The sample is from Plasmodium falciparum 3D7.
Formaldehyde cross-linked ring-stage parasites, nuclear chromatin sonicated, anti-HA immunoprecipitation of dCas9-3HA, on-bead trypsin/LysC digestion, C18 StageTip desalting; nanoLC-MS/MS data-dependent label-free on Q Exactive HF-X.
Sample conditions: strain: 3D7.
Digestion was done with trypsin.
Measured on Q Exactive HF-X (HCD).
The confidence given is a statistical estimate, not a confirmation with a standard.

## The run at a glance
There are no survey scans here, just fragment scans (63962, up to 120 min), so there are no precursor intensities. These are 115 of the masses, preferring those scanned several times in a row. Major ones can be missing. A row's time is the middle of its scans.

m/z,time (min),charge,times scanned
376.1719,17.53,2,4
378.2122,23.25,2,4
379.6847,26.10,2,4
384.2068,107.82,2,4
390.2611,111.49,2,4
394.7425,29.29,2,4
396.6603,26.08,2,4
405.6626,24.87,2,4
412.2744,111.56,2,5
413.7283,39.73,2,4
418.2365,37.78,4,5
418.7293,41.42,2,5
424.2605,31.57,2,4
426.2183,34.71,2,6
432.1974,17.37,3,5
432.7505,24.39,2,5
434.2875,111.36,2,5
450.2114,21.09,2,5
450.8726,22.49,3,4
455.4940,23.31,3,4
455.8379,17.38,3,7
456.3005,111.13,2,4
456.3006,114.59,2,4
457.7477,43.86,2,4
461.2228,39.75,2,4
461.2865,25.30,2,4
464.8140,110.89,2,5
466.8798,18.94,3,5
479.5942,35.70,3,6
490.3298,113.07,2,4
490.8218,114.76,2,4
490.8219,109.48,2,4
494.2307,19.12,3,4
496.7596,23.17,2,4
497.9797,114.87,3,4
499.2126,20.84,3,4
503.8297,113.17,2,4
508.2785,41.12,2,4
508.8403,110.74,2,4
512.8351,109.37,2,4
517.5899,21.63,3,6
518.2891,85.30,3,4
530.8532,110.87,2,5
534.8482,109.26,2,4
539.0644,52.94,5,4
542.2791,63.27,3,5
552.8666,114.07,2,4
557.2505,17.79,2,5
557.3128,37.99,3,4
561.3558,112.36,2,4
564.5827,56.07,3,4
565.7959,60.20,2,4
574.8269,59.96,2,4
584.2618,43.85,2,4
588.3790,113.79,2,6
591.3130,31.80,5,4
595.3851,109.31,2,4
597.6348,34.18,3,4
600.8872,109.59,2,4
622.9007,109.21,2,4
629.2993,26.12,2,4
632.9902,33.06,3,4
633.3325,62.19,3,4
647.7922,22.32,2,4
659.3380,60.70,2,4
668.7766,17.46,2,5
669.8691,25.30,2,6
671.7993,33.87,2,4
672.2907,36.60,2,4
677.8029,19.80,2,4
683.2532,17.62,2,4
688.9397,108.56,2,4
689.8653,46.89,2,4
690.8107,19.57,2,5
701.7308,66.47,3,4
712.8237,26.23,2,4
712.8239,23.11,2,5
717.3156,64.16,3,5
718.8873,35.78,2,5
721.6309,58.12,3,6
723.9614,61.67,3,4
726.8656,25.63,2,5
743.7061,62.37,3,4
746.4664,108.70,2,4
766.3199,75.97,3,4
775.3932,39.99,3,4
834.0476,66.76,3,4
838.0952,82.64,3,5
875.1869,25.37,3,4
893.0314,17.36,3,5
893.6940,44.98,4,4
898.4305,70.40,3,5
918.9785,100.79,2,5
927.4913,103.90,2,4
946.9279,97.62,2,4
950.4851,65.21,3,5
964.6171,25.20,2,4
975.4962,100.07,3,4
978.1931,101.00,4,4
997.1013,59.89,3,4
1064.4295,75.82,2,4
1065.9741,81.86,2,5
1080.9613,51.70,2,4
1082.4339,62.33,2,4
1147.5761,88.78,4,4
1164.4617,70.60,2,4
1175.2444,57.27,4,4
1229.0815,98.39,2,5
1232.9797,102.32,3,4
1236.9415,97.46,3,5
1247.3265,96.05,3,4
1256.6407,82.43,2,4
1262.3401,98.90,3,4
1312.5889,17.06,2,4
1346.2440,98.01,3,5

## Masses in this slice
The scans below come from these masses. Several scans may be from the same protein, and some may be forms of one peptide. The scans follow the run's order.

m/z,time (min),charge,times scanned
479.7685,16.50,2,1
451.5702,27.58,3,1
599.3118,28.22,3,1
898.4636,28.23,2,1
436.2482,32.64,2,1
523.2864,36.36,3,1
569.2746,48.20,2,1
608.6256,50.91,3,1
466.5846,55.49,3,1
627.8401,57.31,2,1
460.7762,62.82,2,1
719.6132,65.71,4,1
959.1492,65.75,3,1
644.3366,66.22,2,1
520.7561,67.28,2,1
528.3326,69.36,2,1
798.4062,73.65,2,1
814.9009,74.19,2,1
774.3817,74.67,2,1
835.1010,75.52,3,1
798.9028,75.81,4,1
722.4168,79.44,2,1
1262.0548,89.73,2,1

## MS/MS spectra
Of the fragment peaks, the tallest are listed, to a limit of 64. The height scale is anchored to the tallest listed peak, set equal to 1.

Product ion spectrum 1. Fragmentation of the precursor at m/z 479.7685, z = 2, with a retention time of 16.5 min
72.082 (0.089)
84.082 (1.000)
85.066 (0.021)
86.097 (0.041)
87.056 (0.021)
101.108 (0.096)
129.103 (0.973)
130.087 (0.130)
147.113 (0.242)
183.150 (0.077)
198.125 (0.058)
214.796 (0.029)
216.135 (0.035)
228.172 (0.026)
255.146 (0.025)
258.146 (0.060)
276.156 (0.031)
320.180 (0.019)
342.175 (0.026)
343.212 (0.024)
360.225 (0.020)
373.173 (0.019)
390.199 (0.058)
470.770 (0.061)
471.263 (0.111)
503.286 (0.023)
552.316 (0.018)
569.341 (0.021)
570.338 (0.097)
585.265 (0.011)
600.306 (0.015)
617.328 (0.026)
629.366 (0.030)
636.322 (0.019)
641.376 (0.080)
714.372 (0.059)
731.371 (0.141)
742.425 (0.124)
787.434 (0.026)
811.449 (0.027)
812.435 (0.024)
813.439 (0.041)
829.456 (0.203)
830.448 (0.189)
Fragment assignments:
- 72.082: imm. V
- 84.082: imm. K-NH3
- 86.097: imm. L/I
- 87.056: imm. N
- 101.108: a1
- 129.103: y1-H2O
- 130.087: y1-NH3
- 147.113: y1
- 228.172: b2
- 258.146: y2-H2O
- 276.156: y2
- 373.173: y3-NH3
- 390.199: y3
- 470.770: prec-H2O++
- 471.263: prec-NH3++
- 503.286: y4
- 552.316: b5-NH3
- 569.341: b5
- 600.306: y5-NH3
- 617.328: y5
- 731.371: y6
- 812.435: b7
- 830.448: y7
Rank 1: KVNNLNEK (almost certain)
Protein: 60S ribosomal protein L13, putative (PF3D7_1004000, Q8IJZ7)

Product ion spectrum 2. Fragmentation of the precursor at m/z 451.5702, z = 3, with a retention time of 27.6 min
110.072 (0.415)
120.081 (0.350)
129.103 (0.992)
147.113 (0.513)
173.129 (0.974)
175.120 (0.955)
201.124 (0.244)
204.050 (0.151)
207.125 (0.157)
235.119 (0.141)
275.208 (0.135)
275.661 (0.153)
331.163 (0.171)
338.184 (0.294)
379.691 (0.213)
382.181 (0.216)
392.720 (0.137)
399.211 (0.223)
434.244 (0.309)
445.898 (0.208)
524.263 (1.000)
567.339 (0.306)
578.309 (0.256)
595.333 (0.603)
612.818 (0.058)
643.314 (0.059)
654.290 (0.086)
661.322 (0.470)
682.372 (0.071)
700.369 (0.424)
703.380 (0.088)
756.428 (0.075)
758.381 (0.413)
Fragment assignments:
- 110.072: imm. H
- 175.120: y1
- 207.125: int(PH-CO)
- 235.119: int(PH)
- 331.163: y4++
- 338.184: y2
- 379.691: y5++
- 382.181: b3-NH3
- 399.211: b3
- 445.898: prec-NH3+++
- 524.263: y3
- 567.339: a5
- 578.309: b5-NH3
- 595.333: b5
- 612.818: y9++
- 643.314: y4-H2O
- 661.322: y4
- 758.381: y5
Rank 1: QNRPVPHWYR (almost certain)
Protein: 60S ribosomal protein L39 (PF3D7_0611700, C0H4H3)

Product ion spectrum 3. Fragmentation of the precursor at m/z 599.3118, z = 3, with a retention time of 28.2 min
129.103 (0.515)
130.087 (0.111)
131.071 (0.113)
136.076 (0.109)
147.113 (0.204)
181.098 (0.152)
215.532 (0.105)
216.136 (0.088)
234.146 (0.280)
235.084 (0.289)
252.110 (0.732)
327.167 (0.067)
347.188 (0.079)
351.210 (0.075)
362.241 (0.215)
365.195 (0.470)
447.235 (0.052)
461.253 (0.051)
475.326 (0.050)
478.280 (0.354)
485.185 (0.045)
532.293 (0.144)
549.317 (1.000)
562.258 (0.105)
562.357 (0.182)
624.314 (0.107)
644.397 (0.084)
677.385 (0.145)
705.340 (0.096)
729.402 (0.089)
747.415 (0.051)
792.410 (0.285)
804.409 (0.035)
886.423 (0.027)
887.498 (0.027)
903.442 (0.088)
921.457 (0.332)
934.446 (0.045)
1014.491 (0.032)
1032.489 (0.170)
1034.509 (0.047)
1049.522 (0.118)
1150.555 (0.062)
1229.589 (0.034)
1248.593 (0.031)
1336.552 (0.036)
Fragment assignments:
- 129.103: y1-H2O
- 130.087: y1-NH3
- 147.113: y1
- 216.136: y2-H2O
- 234.146: y2
- 235.084: b2-NH3
- 252.110: b2
- 327.167: int(PTQ)
- 347.188: b3-H2O
- 362.241: y3
- 365.195: b3
- 461.253: b4-NH3
- 475.326: y4
- 478.280: b4
- 532.293: b5-NH3
- 549.317: b5
- 562.357: y5
- 624.314: y11++
- 677.385: y6
- 729.402: b7-H2O
- 747.415: b7
- 792.410: y7
- 903.442: y8-H2O
- 921.457: y8
- 1032.489: y9-NH3
- 1049.522: y9
- 1150.555: y10
Rank 1: NHILAPTQEDDSIKSK (almost certain)
Protein: Heterochromatin protein 1 (PF3D7_1220900, Q8I5K4)

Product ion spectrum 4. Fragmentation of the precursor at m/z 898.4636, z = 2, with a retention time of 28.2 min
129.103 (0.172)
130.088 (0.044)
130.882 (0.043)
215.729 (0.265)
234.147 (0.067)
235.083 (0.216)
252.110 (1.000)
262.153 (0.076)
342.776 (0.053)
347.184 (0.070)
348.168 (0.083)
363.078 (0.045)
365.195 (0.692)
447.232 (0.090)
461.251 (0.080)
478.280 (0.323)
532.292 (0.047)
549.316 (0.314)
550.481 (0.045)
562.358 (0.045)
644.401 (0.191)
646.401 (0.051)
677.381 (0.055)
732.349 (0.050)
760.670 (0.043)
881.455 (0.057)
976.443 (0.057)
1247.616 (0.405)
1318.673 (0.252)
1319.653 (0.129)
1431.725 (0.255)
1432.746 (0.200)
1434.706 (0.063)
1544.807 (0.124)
Same neutral mass as scan 3, at another charge and at about the same time. Recurring here: that scan's b2, b3, b4, b5, y2, y5 and y6.
Fragment assignments:
- 129.103: y1-H2O
- 130.088: y1-NH3
- 234.147: y2
- 235.083: b2-NH3
- 252.110: b2
- 347.184: b3-H2O
- 348.168: b3-NH3
- 365.195: b3
- 461.251: b4-NH3
- 478.280: b4
- 532.292: b5-NH3
- 549.316: b5
- 562.358: y5
- 677.381: y6
- 1247.616: y11
- 1318.673: y12
- 1431.725: y13
- 1434.706: b13
- 1544.807: y14
Rank 1: NHILAPTQEDDSIKSK (almost certain)
Protein: Heterochromatin protein 1 (PF3D7_1220900, Q8I5K4)

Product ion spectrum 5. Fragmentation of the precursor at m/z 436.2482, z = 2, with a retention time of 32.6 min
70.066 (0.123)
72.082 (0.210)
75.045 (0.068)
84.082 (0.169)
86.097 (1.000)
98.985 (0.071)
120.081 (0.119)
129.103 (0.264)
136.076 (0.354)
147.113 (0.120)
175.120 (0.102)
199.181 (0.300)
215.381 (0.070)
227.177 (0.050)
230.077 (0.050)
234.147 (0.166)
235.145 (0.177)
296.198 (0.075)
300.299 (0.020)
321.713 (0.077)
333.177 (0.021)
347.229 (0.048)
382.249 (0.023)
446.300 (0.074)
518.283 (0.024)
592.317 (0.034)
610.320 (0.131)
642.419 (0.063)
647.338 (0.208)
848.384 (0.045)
Fragment assignments:
- 70.066: imm. P
- 72.082: imm. V
- 84.082: imm. K-NH3
- 86.097: imm. L/I
- 129.103: y1-H2O
- 147.113: y1
- 230.077: b2
- 234.147: y2
- 296.198: int(PVV)
- 321.713: y6++
- 347.229: y3
- 446.300: y4
- 642.419: y6
Rank 1: DNPVVISK (almost certain)
Protein: carbamoyl-phosphate synthase (ammonia) (PF3D7_1308200, Q8IEN3)

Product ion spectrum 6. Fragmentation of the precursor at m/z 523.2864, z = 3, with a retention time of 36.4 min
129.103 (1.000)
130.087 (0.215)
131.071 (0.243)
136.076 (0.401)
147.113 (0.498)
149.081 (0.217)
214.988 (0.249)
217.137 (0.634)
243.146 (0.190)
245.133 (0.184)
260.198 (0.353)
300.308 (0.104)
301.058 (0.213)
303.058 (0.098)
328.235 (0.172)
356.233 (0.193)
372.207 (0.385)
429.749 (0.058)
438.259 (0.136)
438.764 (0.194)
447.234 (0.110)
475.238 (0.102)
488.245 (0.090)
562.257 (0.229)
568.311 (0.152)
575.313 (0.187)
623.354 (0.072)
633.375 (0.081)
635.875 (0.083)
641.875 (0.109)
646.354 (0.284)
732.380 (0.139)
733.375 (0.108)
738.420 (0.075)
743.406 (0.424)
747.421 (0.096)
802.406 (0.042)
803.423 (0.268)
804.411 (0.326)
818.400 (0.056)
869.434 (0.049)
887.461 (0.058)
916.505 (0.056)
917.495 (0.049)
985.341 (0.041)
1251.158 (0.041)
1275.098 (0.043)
Fragment assignments:
- 129.103: y1-H2O
- 130.087: y1-NH3
- 147.113: y1
- 243.146: b2
- 328.235: a3
- 356.233: b3
- 372.207: y7++
- 568.311: b5
- 575.313: y5
- 646.354: y6
- 738.420: b7
- 743.406: y7
- 887.461: y9
Rank 1: NKLPDIGSPATNNVK (almost certain)
Protein: Deoxyribodipyrimidine photo-lyase (PF3D7_0513600, Q8I0W8)

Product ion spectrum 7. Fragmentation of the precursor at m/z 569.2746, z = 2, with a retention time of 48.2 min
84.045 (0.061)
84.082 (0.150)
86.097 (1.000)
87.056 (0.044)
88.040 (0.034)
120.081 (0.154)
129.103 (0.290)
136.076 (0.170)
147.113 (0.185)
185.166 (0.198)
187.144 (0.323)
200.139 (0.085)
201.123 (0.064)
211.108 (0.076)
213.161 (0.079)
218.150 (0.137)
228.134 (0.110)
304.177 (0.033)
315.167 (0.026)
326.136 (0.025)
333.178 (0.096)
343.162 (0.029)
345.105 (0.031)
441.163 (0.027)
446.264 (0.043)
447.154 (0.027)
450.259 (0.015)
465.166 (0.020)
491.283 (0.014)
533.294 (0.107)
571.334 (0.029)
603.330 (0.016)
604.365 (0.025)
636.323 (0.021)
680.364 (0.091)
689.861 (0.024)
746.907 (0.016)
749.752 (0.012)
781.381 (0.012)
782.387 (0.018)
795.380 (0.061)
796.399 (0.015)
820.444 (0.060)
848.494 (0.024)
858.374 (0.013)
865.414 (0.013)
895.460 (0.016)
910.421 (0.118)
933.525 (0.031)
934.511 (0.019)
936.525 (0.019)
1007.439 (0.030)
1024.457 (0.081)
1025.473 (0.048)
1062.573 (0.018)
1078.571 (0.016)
Fragment assignments:
- 84.082: imm. K-NH3
- 86.097: imm. L/I
- 87.056: imm. N
- 88.040: imm. D
- 120.081: imm. F
- 129.103: y1-H2O
- 147.113: y1
- 200.139: a2
- 201.123: y2-NH3
- 211.108: b2-NH3
- 218.150: y2
- 228.134: b2
- 315.167: a3
- 326.136: b3-NH3
- 333.178: y3
- 343.162: b3
- 345.105: int(NDD)
- 441.163: b4-NH3
- 446.264: y4
- 465.166: int(DDFS)
- 533.294: y5
- 680.364: y6
- 910.421: y8
- 1007.439: y9-NH3
- 1024.457: y9
Rank 1: LNDDFSIDAK (almost certain)
Protein: Deoxyribodipyrimidine photo-lyase (PF3D7_0513600, Q8I0W8)

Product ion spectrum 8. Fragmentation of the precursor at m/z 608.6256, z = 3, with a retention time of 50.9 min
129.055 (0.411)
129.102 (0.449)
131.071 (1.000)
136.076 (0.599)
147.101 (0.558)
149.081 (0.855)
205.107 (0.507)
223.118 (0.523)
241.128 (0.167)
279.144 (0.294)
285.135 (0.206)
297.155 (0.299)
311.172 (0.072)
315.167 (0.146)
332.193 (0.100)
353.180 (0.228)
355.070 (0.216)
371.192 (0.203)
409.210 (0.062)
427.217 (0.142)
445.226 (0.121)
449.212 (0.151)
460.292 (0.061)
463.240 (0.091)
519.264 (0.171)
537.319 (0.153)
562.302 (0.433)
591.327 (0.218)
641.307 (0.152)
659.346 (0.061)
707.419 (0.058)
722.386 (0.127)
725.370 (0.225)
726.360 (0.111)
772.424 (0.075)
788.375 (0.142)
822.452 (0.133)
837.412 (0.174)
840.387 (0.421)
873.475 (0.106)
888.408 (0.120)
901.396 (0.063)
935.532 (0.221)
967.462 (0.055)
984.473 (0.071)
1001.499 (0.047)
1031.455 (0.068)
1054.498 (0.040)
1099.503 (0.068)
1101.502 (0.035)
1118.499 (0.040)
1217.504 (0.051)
Fragment assignments:
- 129.102: y1-H2O
- 136.076: imm. Y
- 315.167: y3-NH3
- 332.193: y3
- 353.180: y6-NH3++
- 449.212: b3
- 460.292: y4
- 562.302: b4
- 722.386: y6
- 725.370: b5
- 837.412: y7
- 840.387: b6
- 967.462: y8-NH3
- 984.473: y8
- 1099.503: y9
- 1217.504: b9
Rank 1: REYLYDFDDFKNAK (almost certain)
Protein: Deoxyribodipyrimidine photo-lyase (PF3D7_0513600, Q8I0W8)

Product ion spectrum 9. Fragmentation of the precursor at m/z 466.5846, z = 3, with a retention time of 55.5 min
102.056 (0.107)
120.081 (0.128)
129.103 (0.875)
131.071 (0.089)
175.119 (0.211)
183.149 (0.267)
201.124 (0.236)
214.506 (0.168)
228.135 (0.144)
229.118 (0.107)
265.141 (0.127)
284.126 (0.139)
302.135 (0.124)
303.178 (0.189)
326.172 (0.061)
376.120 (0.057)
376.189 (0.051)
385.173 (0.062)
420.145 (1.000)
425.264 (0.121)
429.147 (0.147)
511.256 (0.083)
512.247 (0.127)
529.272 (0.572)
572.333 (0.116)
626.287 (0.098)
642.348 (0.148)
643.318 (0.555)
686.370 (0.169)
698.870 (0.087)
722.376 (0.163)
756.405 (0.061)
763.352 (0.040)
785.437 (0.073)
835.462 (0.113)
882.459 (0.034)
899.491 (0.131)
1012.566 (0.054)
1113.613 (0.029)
Fragment assignments:
- 102.056: imm. E
- 175.119: y1
- 265.141: y4++
- 284.126: b3-H2O
- 302.135: b3
- 303.178: y2
- 511.256: b5-H2O
- 512.247: y4-NH3
- 529.272: y4
- 626.287: y5-NH3
- 642.348: b6
- 643.318: y5
- 756.405: y6
Rank 1: TEALNLINPEQR (almost certain)
Protein: 60S ribosomal protein L13, putative (PF3D7_1004000, Q8IJZ7)

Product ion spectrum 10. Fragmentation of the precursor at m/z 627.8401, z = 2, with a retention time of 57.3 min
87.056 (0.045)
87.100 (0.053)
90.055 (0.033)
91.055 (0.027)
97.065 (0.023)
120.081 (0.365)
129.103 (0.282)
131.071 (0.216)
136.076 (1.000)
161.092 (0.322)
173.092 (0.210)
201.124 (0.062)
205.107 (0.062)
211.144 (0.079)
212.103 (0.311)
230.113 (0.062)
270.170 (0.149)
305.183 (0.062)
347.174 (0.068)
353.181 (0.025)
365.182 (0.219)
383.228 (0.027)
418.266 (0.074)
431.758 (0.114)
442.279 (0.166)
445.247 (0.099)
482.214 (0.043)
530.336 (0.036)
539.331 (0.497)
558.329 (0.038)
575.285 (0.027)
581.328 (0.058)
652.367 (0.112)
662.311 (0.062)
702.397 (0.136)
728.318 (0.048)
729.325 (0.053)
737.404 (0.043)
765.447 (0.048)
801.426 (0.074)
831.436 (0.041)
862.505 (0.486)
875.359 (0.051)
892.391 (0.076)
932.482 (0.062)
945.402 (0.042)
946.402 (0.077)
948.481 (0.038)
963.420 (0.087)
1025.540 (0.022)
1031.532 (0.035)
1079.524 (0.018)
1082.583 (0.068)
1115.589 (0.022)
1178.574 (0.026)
Fragment assignments:
- 129.103: y1-H2O
- 136.076: imm. Y
- 173.092: b2
- 201.124: y2-NH3
- 211.144: int(PL)
- 212.103: b3-H2O
- 230.113: b3
- 305.183: y3
- 383.228: y7++
- 418.266: y4
- 431.758: y8++
- 445.247: int(YPLA)
- 558.329: int(PLAYI)
- 581.328: y5
- 652.367: y6
- 765.447: y7
- 862.505: y8
- 932.482: b9-H2O
- 1082.583: y10
Rank 1: ATGYPLAYISAK (almost certain)
Protein: carbamoyl-phosphate synthase (ammonia) (PF3D7_1308200, Q8IEN3)

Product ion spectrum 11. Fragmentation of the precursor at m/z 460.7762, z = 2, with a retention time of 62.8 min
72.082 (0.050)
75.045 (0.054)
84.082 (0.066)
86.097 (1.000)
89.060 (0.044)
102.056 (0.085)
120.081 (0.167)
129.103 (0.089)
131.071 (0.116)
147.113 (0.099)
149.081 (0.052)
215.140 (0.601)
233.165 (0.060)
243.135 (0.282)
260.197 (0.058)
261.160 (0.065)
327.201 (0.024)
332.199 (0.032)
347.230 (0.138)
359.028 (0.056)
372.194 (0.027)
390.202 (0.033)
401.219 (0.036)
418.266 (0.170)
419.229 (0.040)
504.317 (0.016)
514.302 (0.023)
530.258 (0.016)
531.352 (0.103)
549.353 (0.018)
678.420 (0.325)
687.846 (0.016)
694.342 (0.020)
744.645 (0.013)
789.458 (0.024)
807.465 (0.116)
Fragment assignments:
- 84.082: imm. K-NH3
- 86.097: imm. L/I
- 102.056: imm. E
- 120.081: imm. F
- 129.103: y1-H2O
- 147.113: y1
- 215.140: a2
- 233.165: int(FL-CO)
- 243.135: b2
- 260.197: y2
- 261.160: int(FL)
- 332.199: int(FLA)
- 347.230: y3
- 372.194: b3-H2O
- 390.202: b3
- 418.266: y4
- 419.229: int(FLAS)
- 531.352: y5
- 678.420: y6
- 789.458: y7-H2O
- 807.465: y7
Rank 1: LEFLASLK (almost certain)
Protein: Heterochromatin protein 1 (PF3D7_1220900, Q8I5K4)

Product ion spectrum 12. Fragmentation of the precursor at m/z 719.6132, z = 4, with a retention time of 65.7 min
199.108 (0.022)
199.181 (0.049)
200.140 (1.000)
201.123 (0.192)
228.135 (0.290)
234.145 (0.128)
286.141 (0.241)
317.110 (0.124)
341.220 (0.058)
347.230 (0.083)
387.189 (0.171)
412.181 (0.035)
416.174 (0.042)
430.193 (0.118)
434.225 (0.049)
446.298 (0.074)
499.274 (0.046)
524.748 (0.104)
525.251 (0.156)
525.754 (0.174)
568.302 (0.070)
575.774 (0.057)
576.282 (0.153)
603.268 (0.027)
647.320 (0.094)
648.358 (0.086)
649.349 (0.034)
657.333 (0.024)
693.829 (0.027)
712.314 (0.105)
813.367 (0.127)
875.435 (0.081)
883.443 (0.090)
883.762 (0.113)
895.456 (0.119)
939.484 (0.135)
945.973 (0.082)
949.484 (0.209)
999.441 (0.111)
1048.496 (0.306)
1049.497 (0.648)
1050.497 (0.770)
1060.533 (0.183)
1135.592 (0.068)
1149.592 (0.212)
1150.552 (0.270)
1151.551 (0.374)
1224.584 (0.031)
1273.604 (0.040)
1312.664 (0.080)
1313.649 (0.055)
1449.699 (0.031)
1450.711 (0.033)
Fragment assignments:
- 200.140: a2
- 228.135: b2
- 234.145: y2
- 317.110: int(SND)
- 341.220: b3
- 347.230: y3
- 430.193: int(LSND)
- 446.298: y4
- 576.282: b15+++
- 648.358: y6
- 883.443: y24+++
- 895.456: y16++
- 945.973: y17++
- 949.484: y9
- 1060.533: y19++
- 1149.592: y11
- 1224.584: y22++
- 1312.664: y12
Rank 1: NILSNDVTQTPDKHYSISDVSDVLSK (almost certain)
Protein: Replication protein A1, small (PF3D7_0904800, Q8I3A1)

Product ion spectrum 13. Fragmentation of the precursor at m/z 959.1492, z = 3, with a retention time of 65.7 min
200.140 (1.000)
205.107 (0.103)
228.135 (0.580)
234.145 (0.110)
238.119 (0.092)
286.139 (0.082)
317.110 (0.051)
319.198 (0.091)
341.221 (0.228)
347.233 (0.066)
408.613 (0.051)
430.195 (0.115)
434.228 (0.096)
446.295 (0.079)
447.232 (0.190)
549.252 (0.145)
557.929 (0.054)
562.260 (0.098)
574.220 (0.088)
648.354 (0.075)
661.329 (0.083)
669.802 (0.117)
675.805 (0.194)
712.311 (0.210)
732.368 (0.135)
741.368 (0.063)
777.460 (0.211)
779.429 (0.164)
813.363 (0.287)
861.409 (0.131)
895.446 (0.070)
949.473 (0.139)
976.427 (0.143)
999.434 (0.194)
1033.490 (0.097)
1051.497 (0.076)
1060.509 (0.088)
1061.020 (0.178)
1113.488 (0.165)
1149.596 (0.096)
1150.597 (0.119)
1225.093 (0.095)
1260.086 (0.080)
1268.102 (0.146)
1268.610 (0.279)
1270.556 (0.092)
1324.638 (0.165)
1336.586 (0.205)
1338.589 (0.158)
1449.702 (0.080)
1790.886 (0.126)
Same neutral mass as scan 12, at another charge and at about the same time. Recurring here: scan 12's b3, y2, y3, y4, y6, y9, y11 and y16++.
Fragment assignments:
- 200.140: a2
- 228.135: b2
- 234.145: y2
- 317.110: int(SND)
- 341.221: b3
- 347.233: y3
- 446.295: y4
- 648.354: y6
- 895.446: y16++
- 949.473: y9
- 1060.509: y19++
- 1061.020: y19++ isotope
- 1149.596: y11
- 1150.597: y11 isotope
- 1268.102: y23++
- 1268.610: y23++ isotope
- 1324.638: y24++
- 1449.702: y13
Rank 1: NILSNDVTQTPDKHYSISDVSDVLSK (highly likely)
Protein: Replication protein A1, small (PF3D7_0904800, Q8I3A1)

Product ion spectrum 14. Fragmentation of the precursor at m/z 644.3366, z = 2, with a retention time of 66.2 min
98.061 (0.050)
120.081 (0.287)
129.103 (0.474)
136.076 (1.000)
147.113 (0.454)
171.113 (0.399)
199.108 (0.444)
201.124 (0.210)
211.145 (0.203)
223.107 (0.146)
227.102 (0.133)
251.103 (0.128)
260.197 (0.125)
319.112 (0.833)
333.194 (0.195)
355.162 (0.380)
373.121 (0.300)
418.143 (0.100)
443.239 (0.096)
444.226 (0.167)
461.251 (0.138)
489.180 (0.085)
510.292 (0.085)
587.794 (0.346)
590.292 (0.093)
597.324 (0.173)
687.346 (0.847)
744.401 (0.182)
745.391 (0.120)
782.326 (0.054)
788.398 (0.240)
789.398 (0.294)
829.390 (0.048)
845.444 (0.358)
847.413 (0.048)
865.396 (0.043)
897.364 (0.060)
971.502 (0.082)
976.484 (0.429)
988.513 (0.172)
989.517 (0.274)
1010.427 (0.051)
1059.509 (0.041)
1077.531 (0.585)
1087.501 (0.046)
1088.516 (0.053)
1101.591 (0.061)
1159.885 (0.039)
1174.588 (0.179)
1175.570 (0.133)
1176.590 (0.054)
Fragment assignments:
- 120.081: imm. F
- 129.103: y1-H2O
- 136.076: imm. Y
- 147.113: y1
- 171.113: int(PT-CO)
- 199.108: int(PT)
- 211.145: b2
- 223.107: int(SY-CO)
- 251.103: int(SY)
- 260.197: y2
- 443.239: b4
- 510.292: y4
- 587.794: y10++
- 597.324: y5
- 744.401: y6
- 845.444: y7
- 847.413: b8-H2O
- 976.484: y8
- 1059.509: y9-H2O
- 1077.531: y9
- 1174.588: y10
Rank 1: IPTMTFSSYIK (almost certain)
Protein: Deoxyribodipyrimidine photo-lyase (PF3D7_0513600, Q8I0W8)

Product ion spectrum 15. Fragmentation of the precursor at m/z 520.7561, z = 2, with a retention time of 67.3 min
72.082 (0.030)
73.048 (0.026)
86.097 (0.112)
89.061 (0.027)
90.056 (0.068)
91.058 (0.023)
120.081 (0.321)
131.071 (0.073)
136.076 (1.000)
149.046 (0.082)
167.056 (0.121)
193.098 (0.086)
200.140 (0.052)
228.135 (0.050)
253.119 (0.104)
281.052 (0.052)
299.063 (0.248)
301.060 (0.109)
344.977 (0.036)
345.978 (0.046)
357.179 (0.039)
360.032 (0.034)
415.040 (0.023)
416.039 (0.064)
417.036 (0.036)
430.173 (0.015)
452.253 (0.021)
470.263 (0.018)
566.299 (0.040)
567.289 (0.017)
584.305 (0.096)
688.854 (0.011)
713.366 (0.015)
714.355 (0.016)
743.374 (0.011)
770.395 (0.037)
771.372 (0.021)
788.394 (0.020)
Fragment assignments:
- 72.082: imm. V
- 86.097: imm. L/I
- 90.056: y1
- 120.081: imm. F
- 136.076: imm. Y
- 200.140: a2
- 228.135: b2
- 253.119: y2
- 357.179: int(LEN)
- 452.253: b4-H2O
- 470.263: b4
- 566.299: b5-H2O
- 584.305: b5
- 713.366: b6-H2O
- 714.355: b6-NH3
- 771.372: b7-NH3
- 788.394: b7
Rank 1: QVLENFGYA (almost certain)
Protein: 60S ribosomal protein L13, putative (PF3D7_1004000, Q8IJZ7)

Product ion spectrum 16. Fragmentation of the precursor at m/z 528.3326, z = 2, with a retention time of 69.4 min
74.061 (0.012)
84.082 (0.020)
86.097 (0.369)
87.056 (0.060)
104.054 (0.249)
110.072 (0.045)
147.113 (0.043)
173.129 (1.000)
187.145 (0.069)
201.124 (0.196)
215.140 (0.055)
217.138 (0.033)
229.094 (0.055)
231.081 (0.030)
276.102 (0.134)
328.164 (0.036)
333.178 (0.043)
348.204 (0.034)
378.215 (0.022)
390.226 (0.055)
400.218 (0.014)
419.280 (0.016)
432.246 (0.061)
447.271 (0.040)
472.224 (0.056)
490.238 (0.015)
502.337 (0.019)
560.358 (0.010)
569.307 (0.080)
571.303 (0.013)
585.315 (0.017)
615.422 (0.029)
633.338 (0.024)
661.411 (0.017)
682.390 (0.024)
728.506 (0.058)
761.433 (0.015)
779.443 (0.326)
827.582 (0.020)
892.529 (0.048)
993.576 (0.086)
Fragment assignments:
- 74.061: imm. T
- 86.097: imm. L/I
- 87.056: a1
- 229.094: b2
- 328.164: b3
- 502.337: y4
- 615.422: y5
- 728.506: y6
- 827.582: y7
Rank 1: NNVLLLLTR (almost certain)
Protein: Deoxyribodipyrimidine photo-lyase (PF3D7_0513600, Q8I0W8)

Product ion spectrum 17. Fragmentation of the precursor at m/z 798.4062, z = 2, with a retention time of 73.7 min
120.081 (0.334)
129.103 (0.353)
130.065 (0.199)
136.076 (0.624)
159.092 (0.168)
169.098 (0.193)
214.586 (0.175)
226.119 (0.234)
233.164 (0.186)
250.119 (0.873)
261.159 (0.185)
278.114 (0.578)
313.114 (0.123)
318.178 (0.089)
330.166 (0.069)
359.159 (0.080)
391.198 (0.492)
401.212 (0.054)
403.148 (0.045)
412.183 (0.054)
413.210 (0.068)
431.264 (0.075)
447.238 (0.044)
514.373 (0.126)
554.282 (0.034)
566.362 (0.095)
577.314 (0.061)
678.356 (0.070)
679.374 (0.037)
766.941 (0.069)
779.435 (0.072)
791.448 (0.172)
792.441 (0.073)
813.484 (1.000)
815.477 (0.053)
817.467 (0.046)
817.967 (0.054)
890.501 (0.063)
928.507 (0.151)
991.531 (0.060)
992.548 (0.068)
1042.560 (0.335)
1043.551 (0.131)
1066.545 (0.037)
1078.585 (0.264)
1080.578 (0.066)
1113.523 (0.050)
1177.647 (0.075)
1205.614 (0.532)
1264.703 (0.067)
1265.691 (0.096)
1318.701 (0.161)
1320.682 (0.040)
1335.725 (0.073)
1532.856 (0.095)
Fragment assignments:
- 136.076: imm. Y
- 250.119: a2
- 278.114: b2
- 391.198: b3
- 514.373: y4
- 813.484: y7
- 928.507: y8
- 1042.560: y9
- 1205.614: y10
- 1318.701: y11
Rank 1: NYIYNDPSDLLIR (almost certain)
Protein: ER membrane protein complex subunit 2 (PF3D7_1410000, Q8ILZ5)

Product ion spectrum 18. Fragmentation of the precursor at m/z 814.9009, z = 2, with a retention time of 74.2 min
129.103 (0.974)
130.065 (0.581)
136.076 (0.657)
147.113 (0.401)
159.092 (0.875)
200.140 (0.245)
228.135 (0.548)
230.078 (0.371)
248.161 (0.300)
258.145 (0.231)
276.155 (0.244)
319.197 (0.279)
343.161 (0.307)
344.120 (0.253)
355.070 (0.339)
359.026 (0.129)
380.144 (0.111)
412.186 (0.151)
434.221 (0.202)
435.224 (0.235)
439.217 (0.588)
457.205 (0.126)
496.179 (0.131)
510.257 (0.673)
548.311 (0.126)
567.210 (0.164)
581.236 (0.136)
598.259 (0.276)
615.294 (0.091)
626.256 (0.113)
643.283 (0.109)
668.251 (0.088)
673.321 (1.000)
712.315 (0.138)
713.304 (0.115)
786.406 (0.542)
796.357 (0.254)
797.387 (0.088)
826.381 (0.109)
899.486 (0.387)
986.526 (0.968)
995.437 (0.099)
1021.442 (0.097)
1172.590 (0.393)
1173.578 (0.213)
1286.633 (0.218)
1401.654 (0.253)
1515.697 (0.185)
Fragment assignments:
- 129.103: y1-H2O
- 136.076: imm. Y
- 147.113: y1
- 159.092: imm. W
- 200.140: a2
- 228.135: b2
- 230.078: int(ND)
- 258.145: y2-H2O
- 276.155: y2
- 343.161: b3
- 344.120: int(NDN)
- 439.217: y3
- 457.205: b4
- 510.257: y4
- 626.256: b5-NH3
- 643.283: b5
- 673.321: y5
- 712.315: b6-H2O
- 786.406: y6
- 826.381: b7-NH3
- 899.486: y7
- 986.526: y8
- 1172.590: y9
- 1173.578: b10-NH3
- 1286.633: y10
- 1401.654: y11
- 1515.697: y12
Rank 1: INDNWSLIYAYEK (almost certain)
Protein: Deoxyribodipyrimidine photo-lyase (PF3D7_0513600, Q8I0W8)

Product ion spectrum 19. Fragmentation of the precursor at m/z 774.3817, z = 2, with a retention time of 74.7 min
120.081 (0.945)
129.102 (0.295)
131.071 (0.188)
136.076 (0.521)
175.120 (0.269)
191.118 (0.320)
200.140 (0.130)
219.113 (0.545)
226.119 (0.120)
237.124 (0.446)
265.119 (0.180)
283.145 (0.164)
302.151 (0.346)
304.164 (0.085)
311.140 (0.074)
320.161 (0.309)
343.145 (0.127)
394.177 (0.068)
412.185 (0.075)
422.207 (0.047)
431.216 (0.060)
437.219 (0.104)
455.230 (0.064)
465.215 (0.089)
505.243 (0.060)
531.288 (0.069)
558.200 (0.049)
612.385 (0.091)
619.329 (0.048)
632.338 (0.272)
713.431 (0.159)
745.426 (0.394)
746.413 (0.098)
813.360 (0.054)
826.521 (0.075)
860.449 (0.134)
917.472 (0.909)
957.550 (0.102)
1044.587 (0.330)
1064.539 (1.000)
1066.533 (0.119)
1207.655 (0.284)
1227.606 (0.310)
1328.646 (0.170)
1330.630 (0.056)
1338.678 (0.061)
Fragment assignments:
- 120.081: imm. F
- 136.076: imm. Y
- 175.120: y1
- 191.118: a2
- 219.113: b2
- 237.124: int(TY-CO)
- 265.119: int(TY)
- 283.145: int(YF-CO)
- 302.151: b3-H2O
- 304.164: y2
- 311.140: int(YF)
- 320.161: b3
- 394.177: int(TYF-H2O)
- 412.185: int(TYF)
- 465.215: b4-H2O
- 531.288: y4
- 632.338: y5
- 745.426: y6
- 860.449: y7
- 917.472: y8
- 1064.539: y9
- 1227.606: y10
- 1328.646: y11
Rank 1: FATYFGDITNIER isolated at M+1 (almost certain)
Protein: Clathrin adaptor domain-containing protein, putative (PF3D7_1246300, Q8I4W9)

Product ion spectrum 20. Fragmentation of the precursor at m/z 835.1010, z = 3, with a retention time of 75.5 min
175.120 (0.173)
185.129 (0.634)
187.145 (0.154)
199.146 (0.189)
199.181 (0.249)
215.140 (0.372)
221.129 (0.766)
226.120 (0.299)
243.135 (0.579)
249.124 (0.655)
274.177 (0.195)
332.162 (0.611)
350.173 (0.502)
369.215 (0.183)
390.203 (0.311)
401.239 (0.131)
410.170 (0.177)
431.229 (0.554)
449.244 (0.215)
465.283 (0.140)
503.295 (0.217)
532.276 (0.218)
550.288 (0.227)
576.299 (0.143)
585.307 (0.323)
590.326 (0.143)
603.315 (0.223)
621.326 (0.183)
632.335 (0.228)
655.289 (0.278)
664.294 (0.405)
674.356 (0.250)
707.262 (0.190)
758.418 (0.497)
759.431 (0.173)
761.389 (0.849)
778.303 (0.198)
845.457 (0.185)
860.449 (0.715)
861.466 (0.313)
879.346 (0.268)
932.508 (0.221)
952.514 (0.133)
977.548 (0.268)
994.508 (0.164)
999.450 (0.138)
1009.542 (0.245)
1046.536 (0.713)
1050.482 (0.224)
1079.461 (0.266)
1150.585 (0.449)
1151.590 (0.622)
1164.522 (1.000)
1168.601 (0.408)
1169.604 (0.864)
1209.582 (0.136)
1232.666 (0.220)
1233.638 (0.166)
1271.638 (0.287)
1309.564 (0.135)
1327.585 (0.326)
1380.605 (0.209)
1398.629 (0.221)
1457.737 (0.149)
Fragment assignments:
- 175.120: y1
- 215.140: a2
- 243.135: b2
- 390.203: b3
- 503.295: b4
- 632.335: y5
- 761.389: y6
- 860.449: y7
- 1046.536: y8
- 1232.666: b11
- 1271.638: y10
- 1457.737: b13
Rank 1: LEFLASLKNESPQWVEETNIR (highly likely)
Protein: Heterochromatin protein 1 (PF3D7_1220900, Q8I5K4)

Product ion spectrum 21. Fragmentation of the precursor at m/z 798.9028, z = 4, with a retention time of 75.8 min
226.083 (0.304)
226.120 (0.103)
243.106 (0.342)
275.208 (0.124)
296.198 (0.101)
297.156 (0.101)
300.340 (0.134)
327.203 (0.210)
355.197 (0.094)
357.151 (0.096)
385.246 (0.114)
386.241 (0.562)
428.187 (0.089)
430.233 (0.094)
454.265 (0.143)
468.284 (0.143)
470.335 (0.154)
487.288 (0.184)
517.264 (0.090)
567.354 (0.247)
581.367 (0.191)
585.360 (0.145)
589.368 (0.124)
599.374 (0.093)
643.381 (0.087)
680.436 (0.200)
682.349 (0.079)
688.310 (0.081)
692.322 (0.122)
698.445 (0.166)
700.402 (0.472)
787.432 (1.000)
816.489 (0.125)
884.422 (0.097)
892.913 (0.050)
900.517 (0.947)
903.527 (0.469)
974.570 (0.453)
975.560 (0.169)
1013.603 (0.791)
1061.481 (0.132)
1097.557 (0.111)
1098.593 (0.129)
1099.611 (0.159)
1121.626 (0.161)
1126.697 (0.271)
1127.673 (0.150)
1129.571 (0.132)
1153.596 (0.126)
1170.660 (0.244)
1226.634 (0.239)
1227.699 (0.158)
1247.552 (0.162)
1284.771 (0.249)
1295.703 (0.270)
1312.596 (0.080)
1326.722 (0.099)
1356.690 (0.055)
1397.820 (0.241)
Fragment assignments:
- 226.083: b2-NH3
- 243.106: b2
- 275.208: y2
- 357.151: b3
- 428.187: b4
- 589.368: y5
- 816.489: y7
- 892.913: b16++
- 903.527: y8
- 974.570: y9
- 1121.626: y10
- 1295.703: y12
Rank 1: NQNANSIFQESSHIDVLSSFASNINSIKK (highly likely)
Protein: ATP-dependent RNA helicase (PF3D7_0521700, Q8I3P6)

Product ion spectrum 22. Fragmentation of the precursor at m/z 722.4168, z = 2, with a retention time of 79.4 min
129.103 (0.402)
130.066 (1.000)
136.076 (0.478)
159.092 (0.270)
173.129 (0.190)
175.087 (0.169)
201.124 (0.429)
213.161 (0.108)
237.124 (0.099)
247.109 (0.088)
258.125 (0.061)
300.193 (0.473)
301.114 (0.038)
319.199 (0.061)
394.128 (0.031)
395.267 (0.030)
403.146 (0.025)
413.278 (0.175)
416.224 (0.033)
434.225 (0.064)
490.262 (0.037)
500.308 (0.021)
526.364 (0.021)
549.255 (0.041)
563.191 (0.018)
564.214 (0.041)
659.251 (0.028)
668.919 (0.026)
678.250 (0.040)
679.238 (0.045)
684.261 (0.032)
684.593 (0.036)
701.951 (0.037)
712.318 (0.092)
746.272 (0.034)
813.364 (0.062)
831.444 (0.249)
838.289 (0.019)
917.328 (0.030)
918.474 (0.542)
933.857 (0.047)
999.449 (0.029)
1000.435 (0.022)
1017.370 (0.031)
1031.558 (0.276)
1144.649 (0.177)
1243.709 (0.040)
Fragment assignments:
- 173.129: a2
- 201.124: b2
- 213.161: int(LV)
- 300.193: b3
- 395.267: b4-H2O
- 413.278: b4
- 416.224: y7++
- 490.262: y4
- 526.364: b5
- 831.444: y7
- 918.474: y8
- 1031.558: y9
- 1144.649: y10
- 1243.709: y11
Rank 1: SLVLISPMISVER (almost certain)
Protein: Exported lipase 2 (PF3D7_1001600, Q8IK20)

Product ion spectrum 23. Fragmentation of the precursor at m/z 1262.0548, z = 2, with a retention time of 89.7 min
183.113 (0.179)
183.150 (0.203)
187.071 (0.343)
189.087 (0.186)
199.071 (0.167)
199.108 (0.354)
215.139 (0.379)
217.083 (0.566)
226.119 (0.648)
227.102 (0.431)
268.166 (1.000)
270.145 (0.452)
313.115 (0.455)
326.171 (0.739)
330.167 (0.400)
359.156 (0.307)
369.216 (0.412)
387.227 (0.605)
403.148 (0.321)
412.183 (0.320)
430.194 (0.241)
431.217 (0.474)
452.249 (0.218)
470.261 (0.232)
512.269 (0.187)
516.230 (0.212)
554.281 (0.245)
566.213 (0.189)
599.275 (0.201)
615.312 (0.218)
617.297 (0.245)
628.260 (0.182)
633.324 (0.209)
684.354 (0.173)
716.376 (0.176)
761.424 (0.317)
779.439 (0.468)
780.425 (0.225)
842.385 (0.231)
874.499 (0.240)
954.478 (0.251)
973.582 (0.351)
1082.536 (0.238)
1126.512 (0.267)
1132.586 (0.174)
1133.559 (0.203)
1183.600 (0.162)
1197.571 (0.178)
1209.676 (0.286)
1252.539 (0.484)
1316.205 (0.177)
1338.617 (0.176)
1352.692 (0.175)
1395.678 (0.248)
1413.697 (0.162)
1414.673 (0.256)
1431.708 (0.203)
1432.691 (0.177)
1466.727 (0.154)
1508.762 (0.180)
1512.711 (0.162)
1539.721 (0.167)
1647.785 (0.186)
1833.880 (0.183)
Fragment assignments: no assignments
Rank 1: unidentified

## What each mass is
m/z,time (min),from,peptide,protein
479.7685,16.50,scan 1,KVNNLNEK,"60S ribosomal protein L13, putative (Q8IJZ7)"
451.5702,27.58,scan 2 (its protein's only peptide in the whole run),QNRPVPHWYR,60S ribosomal protein L39 (C0H4H3) (rests on one peptide)
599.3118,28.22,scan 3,NHILAPTQEDDSIKSK,Heterochromatin protein 1 (Q8I5K4)
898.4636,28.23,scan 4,NHILAPTQEDDSIKSK,Heterochromatin protein 1 (Q8I5K4)
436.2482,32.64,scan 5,DNPVVISK,carbamoyl-phosphate synthase (ammonia) (Q8IEN3)
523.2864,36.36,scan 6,NKLPDIGSPATNNVK,Deoxyribodipyrimidine photo-lyase (Q8I0W8)
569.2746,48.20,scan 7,LNDDFSIDAK,Deoxyribodipyrimidine photo-lyase (Q8I0W8)
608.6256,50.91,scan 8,REYLYDFDDFKNAK,Deoxyribodipyrimidine photo-lyase (Q8I0W8)
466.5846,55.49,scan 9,TEALNLINPEQR,"60S ribosomal protein L13, putative (Q8IJZ7)"
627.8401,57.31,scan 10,ATGYPLAYISAK,carbamoyl-phosphate synthase (ammonia) (Q8IEN3)
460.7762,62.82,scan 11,LEFLASLK,Heterochromatin protein 1 (Q8I5K4)
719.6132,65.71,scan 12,NILSNDVTQTPDKHYSISDVSDVLSK,"Replication protein A1, small (Q8I3A1)"
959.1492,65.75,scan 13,NILSNDVTQTPDKHYSISDVSDVLSK,"Replication protein A1, small (Q8I3A1)"
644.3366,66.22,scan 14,IPTMTFSSYIK,Deoxyribodipyrimidine photo-lyase (Q8I0W8)
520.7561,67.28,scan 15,QVLENFGYA,"60S ribosomal protein L13, putative (Q8IJZ7)"
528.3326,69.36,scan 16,NNVLLLLTR,Deoxyribodipyrimidine photo-lyase (Q8I0W8)
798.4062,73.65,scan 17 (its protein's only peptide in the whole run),NYIYNDPSDLLIR,ER membrane protein complex subunit 2 (Q8ILZ5) (rests on one peptide)
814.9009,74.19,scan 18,INDNWSLIYAYEK,Deoxyribodipyrimidine photo-lyase (Q8I0W8)
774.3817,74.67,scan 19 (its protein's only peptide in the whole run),FATYFGDITNIER isolated at M+1,"Clathrin adaptor domain-containing protein, putative (Q8I4W9) (rests on one peptide)"
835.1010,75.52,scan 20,LEFLASLKNESPQWVEETNIR,Heterochromatin protein 1 (Q8I5K4)
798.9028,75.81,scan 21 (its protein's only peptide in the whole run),NQNANSIFQESSHIDVLSSFASNINSIKK,ATP-dependent RNA helicase (Q8I3P6) (rests on one peptide)
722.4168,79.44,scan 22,SLVLISPMISVER,Exported lipase 2 (Q8IK20)
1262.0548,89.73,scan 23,unknown,-

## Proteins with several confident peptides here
- Scans 1, 9 and 15: 3 peptides of 60S ribosomal protein L13, putative (PF3D7_1004000, Q8IJZ7). These scans cover residues 170-177 and 182-202 of its 202 residues.
- Scans 3, 4, 11 and 20: 3 peptides of Heterochromatin protein 1 (PF3D7_1220900, Q8I5K4). These scans cover residues 78-93 and 164-184 of its 266 residues.
- Scans 5 and 10: 2 peptides of carbamoyl-phosphate synthase (ammonia) (PF3D7_1308200, Q8IEN3). These scans cover residues 981-992 and 2027-2034 of its 2375 residues.
- Scans 6, 7, 8, 14, 16 and 18: 6 peptides of Deoxyribodipyrimidine photo-lyase (PF3D7_0513600, Q8I0W8). These scans cover residues 503-517, 630-638, 642-654, 946-959, 1007-1016 and 1079-1089 of its 1113 residues.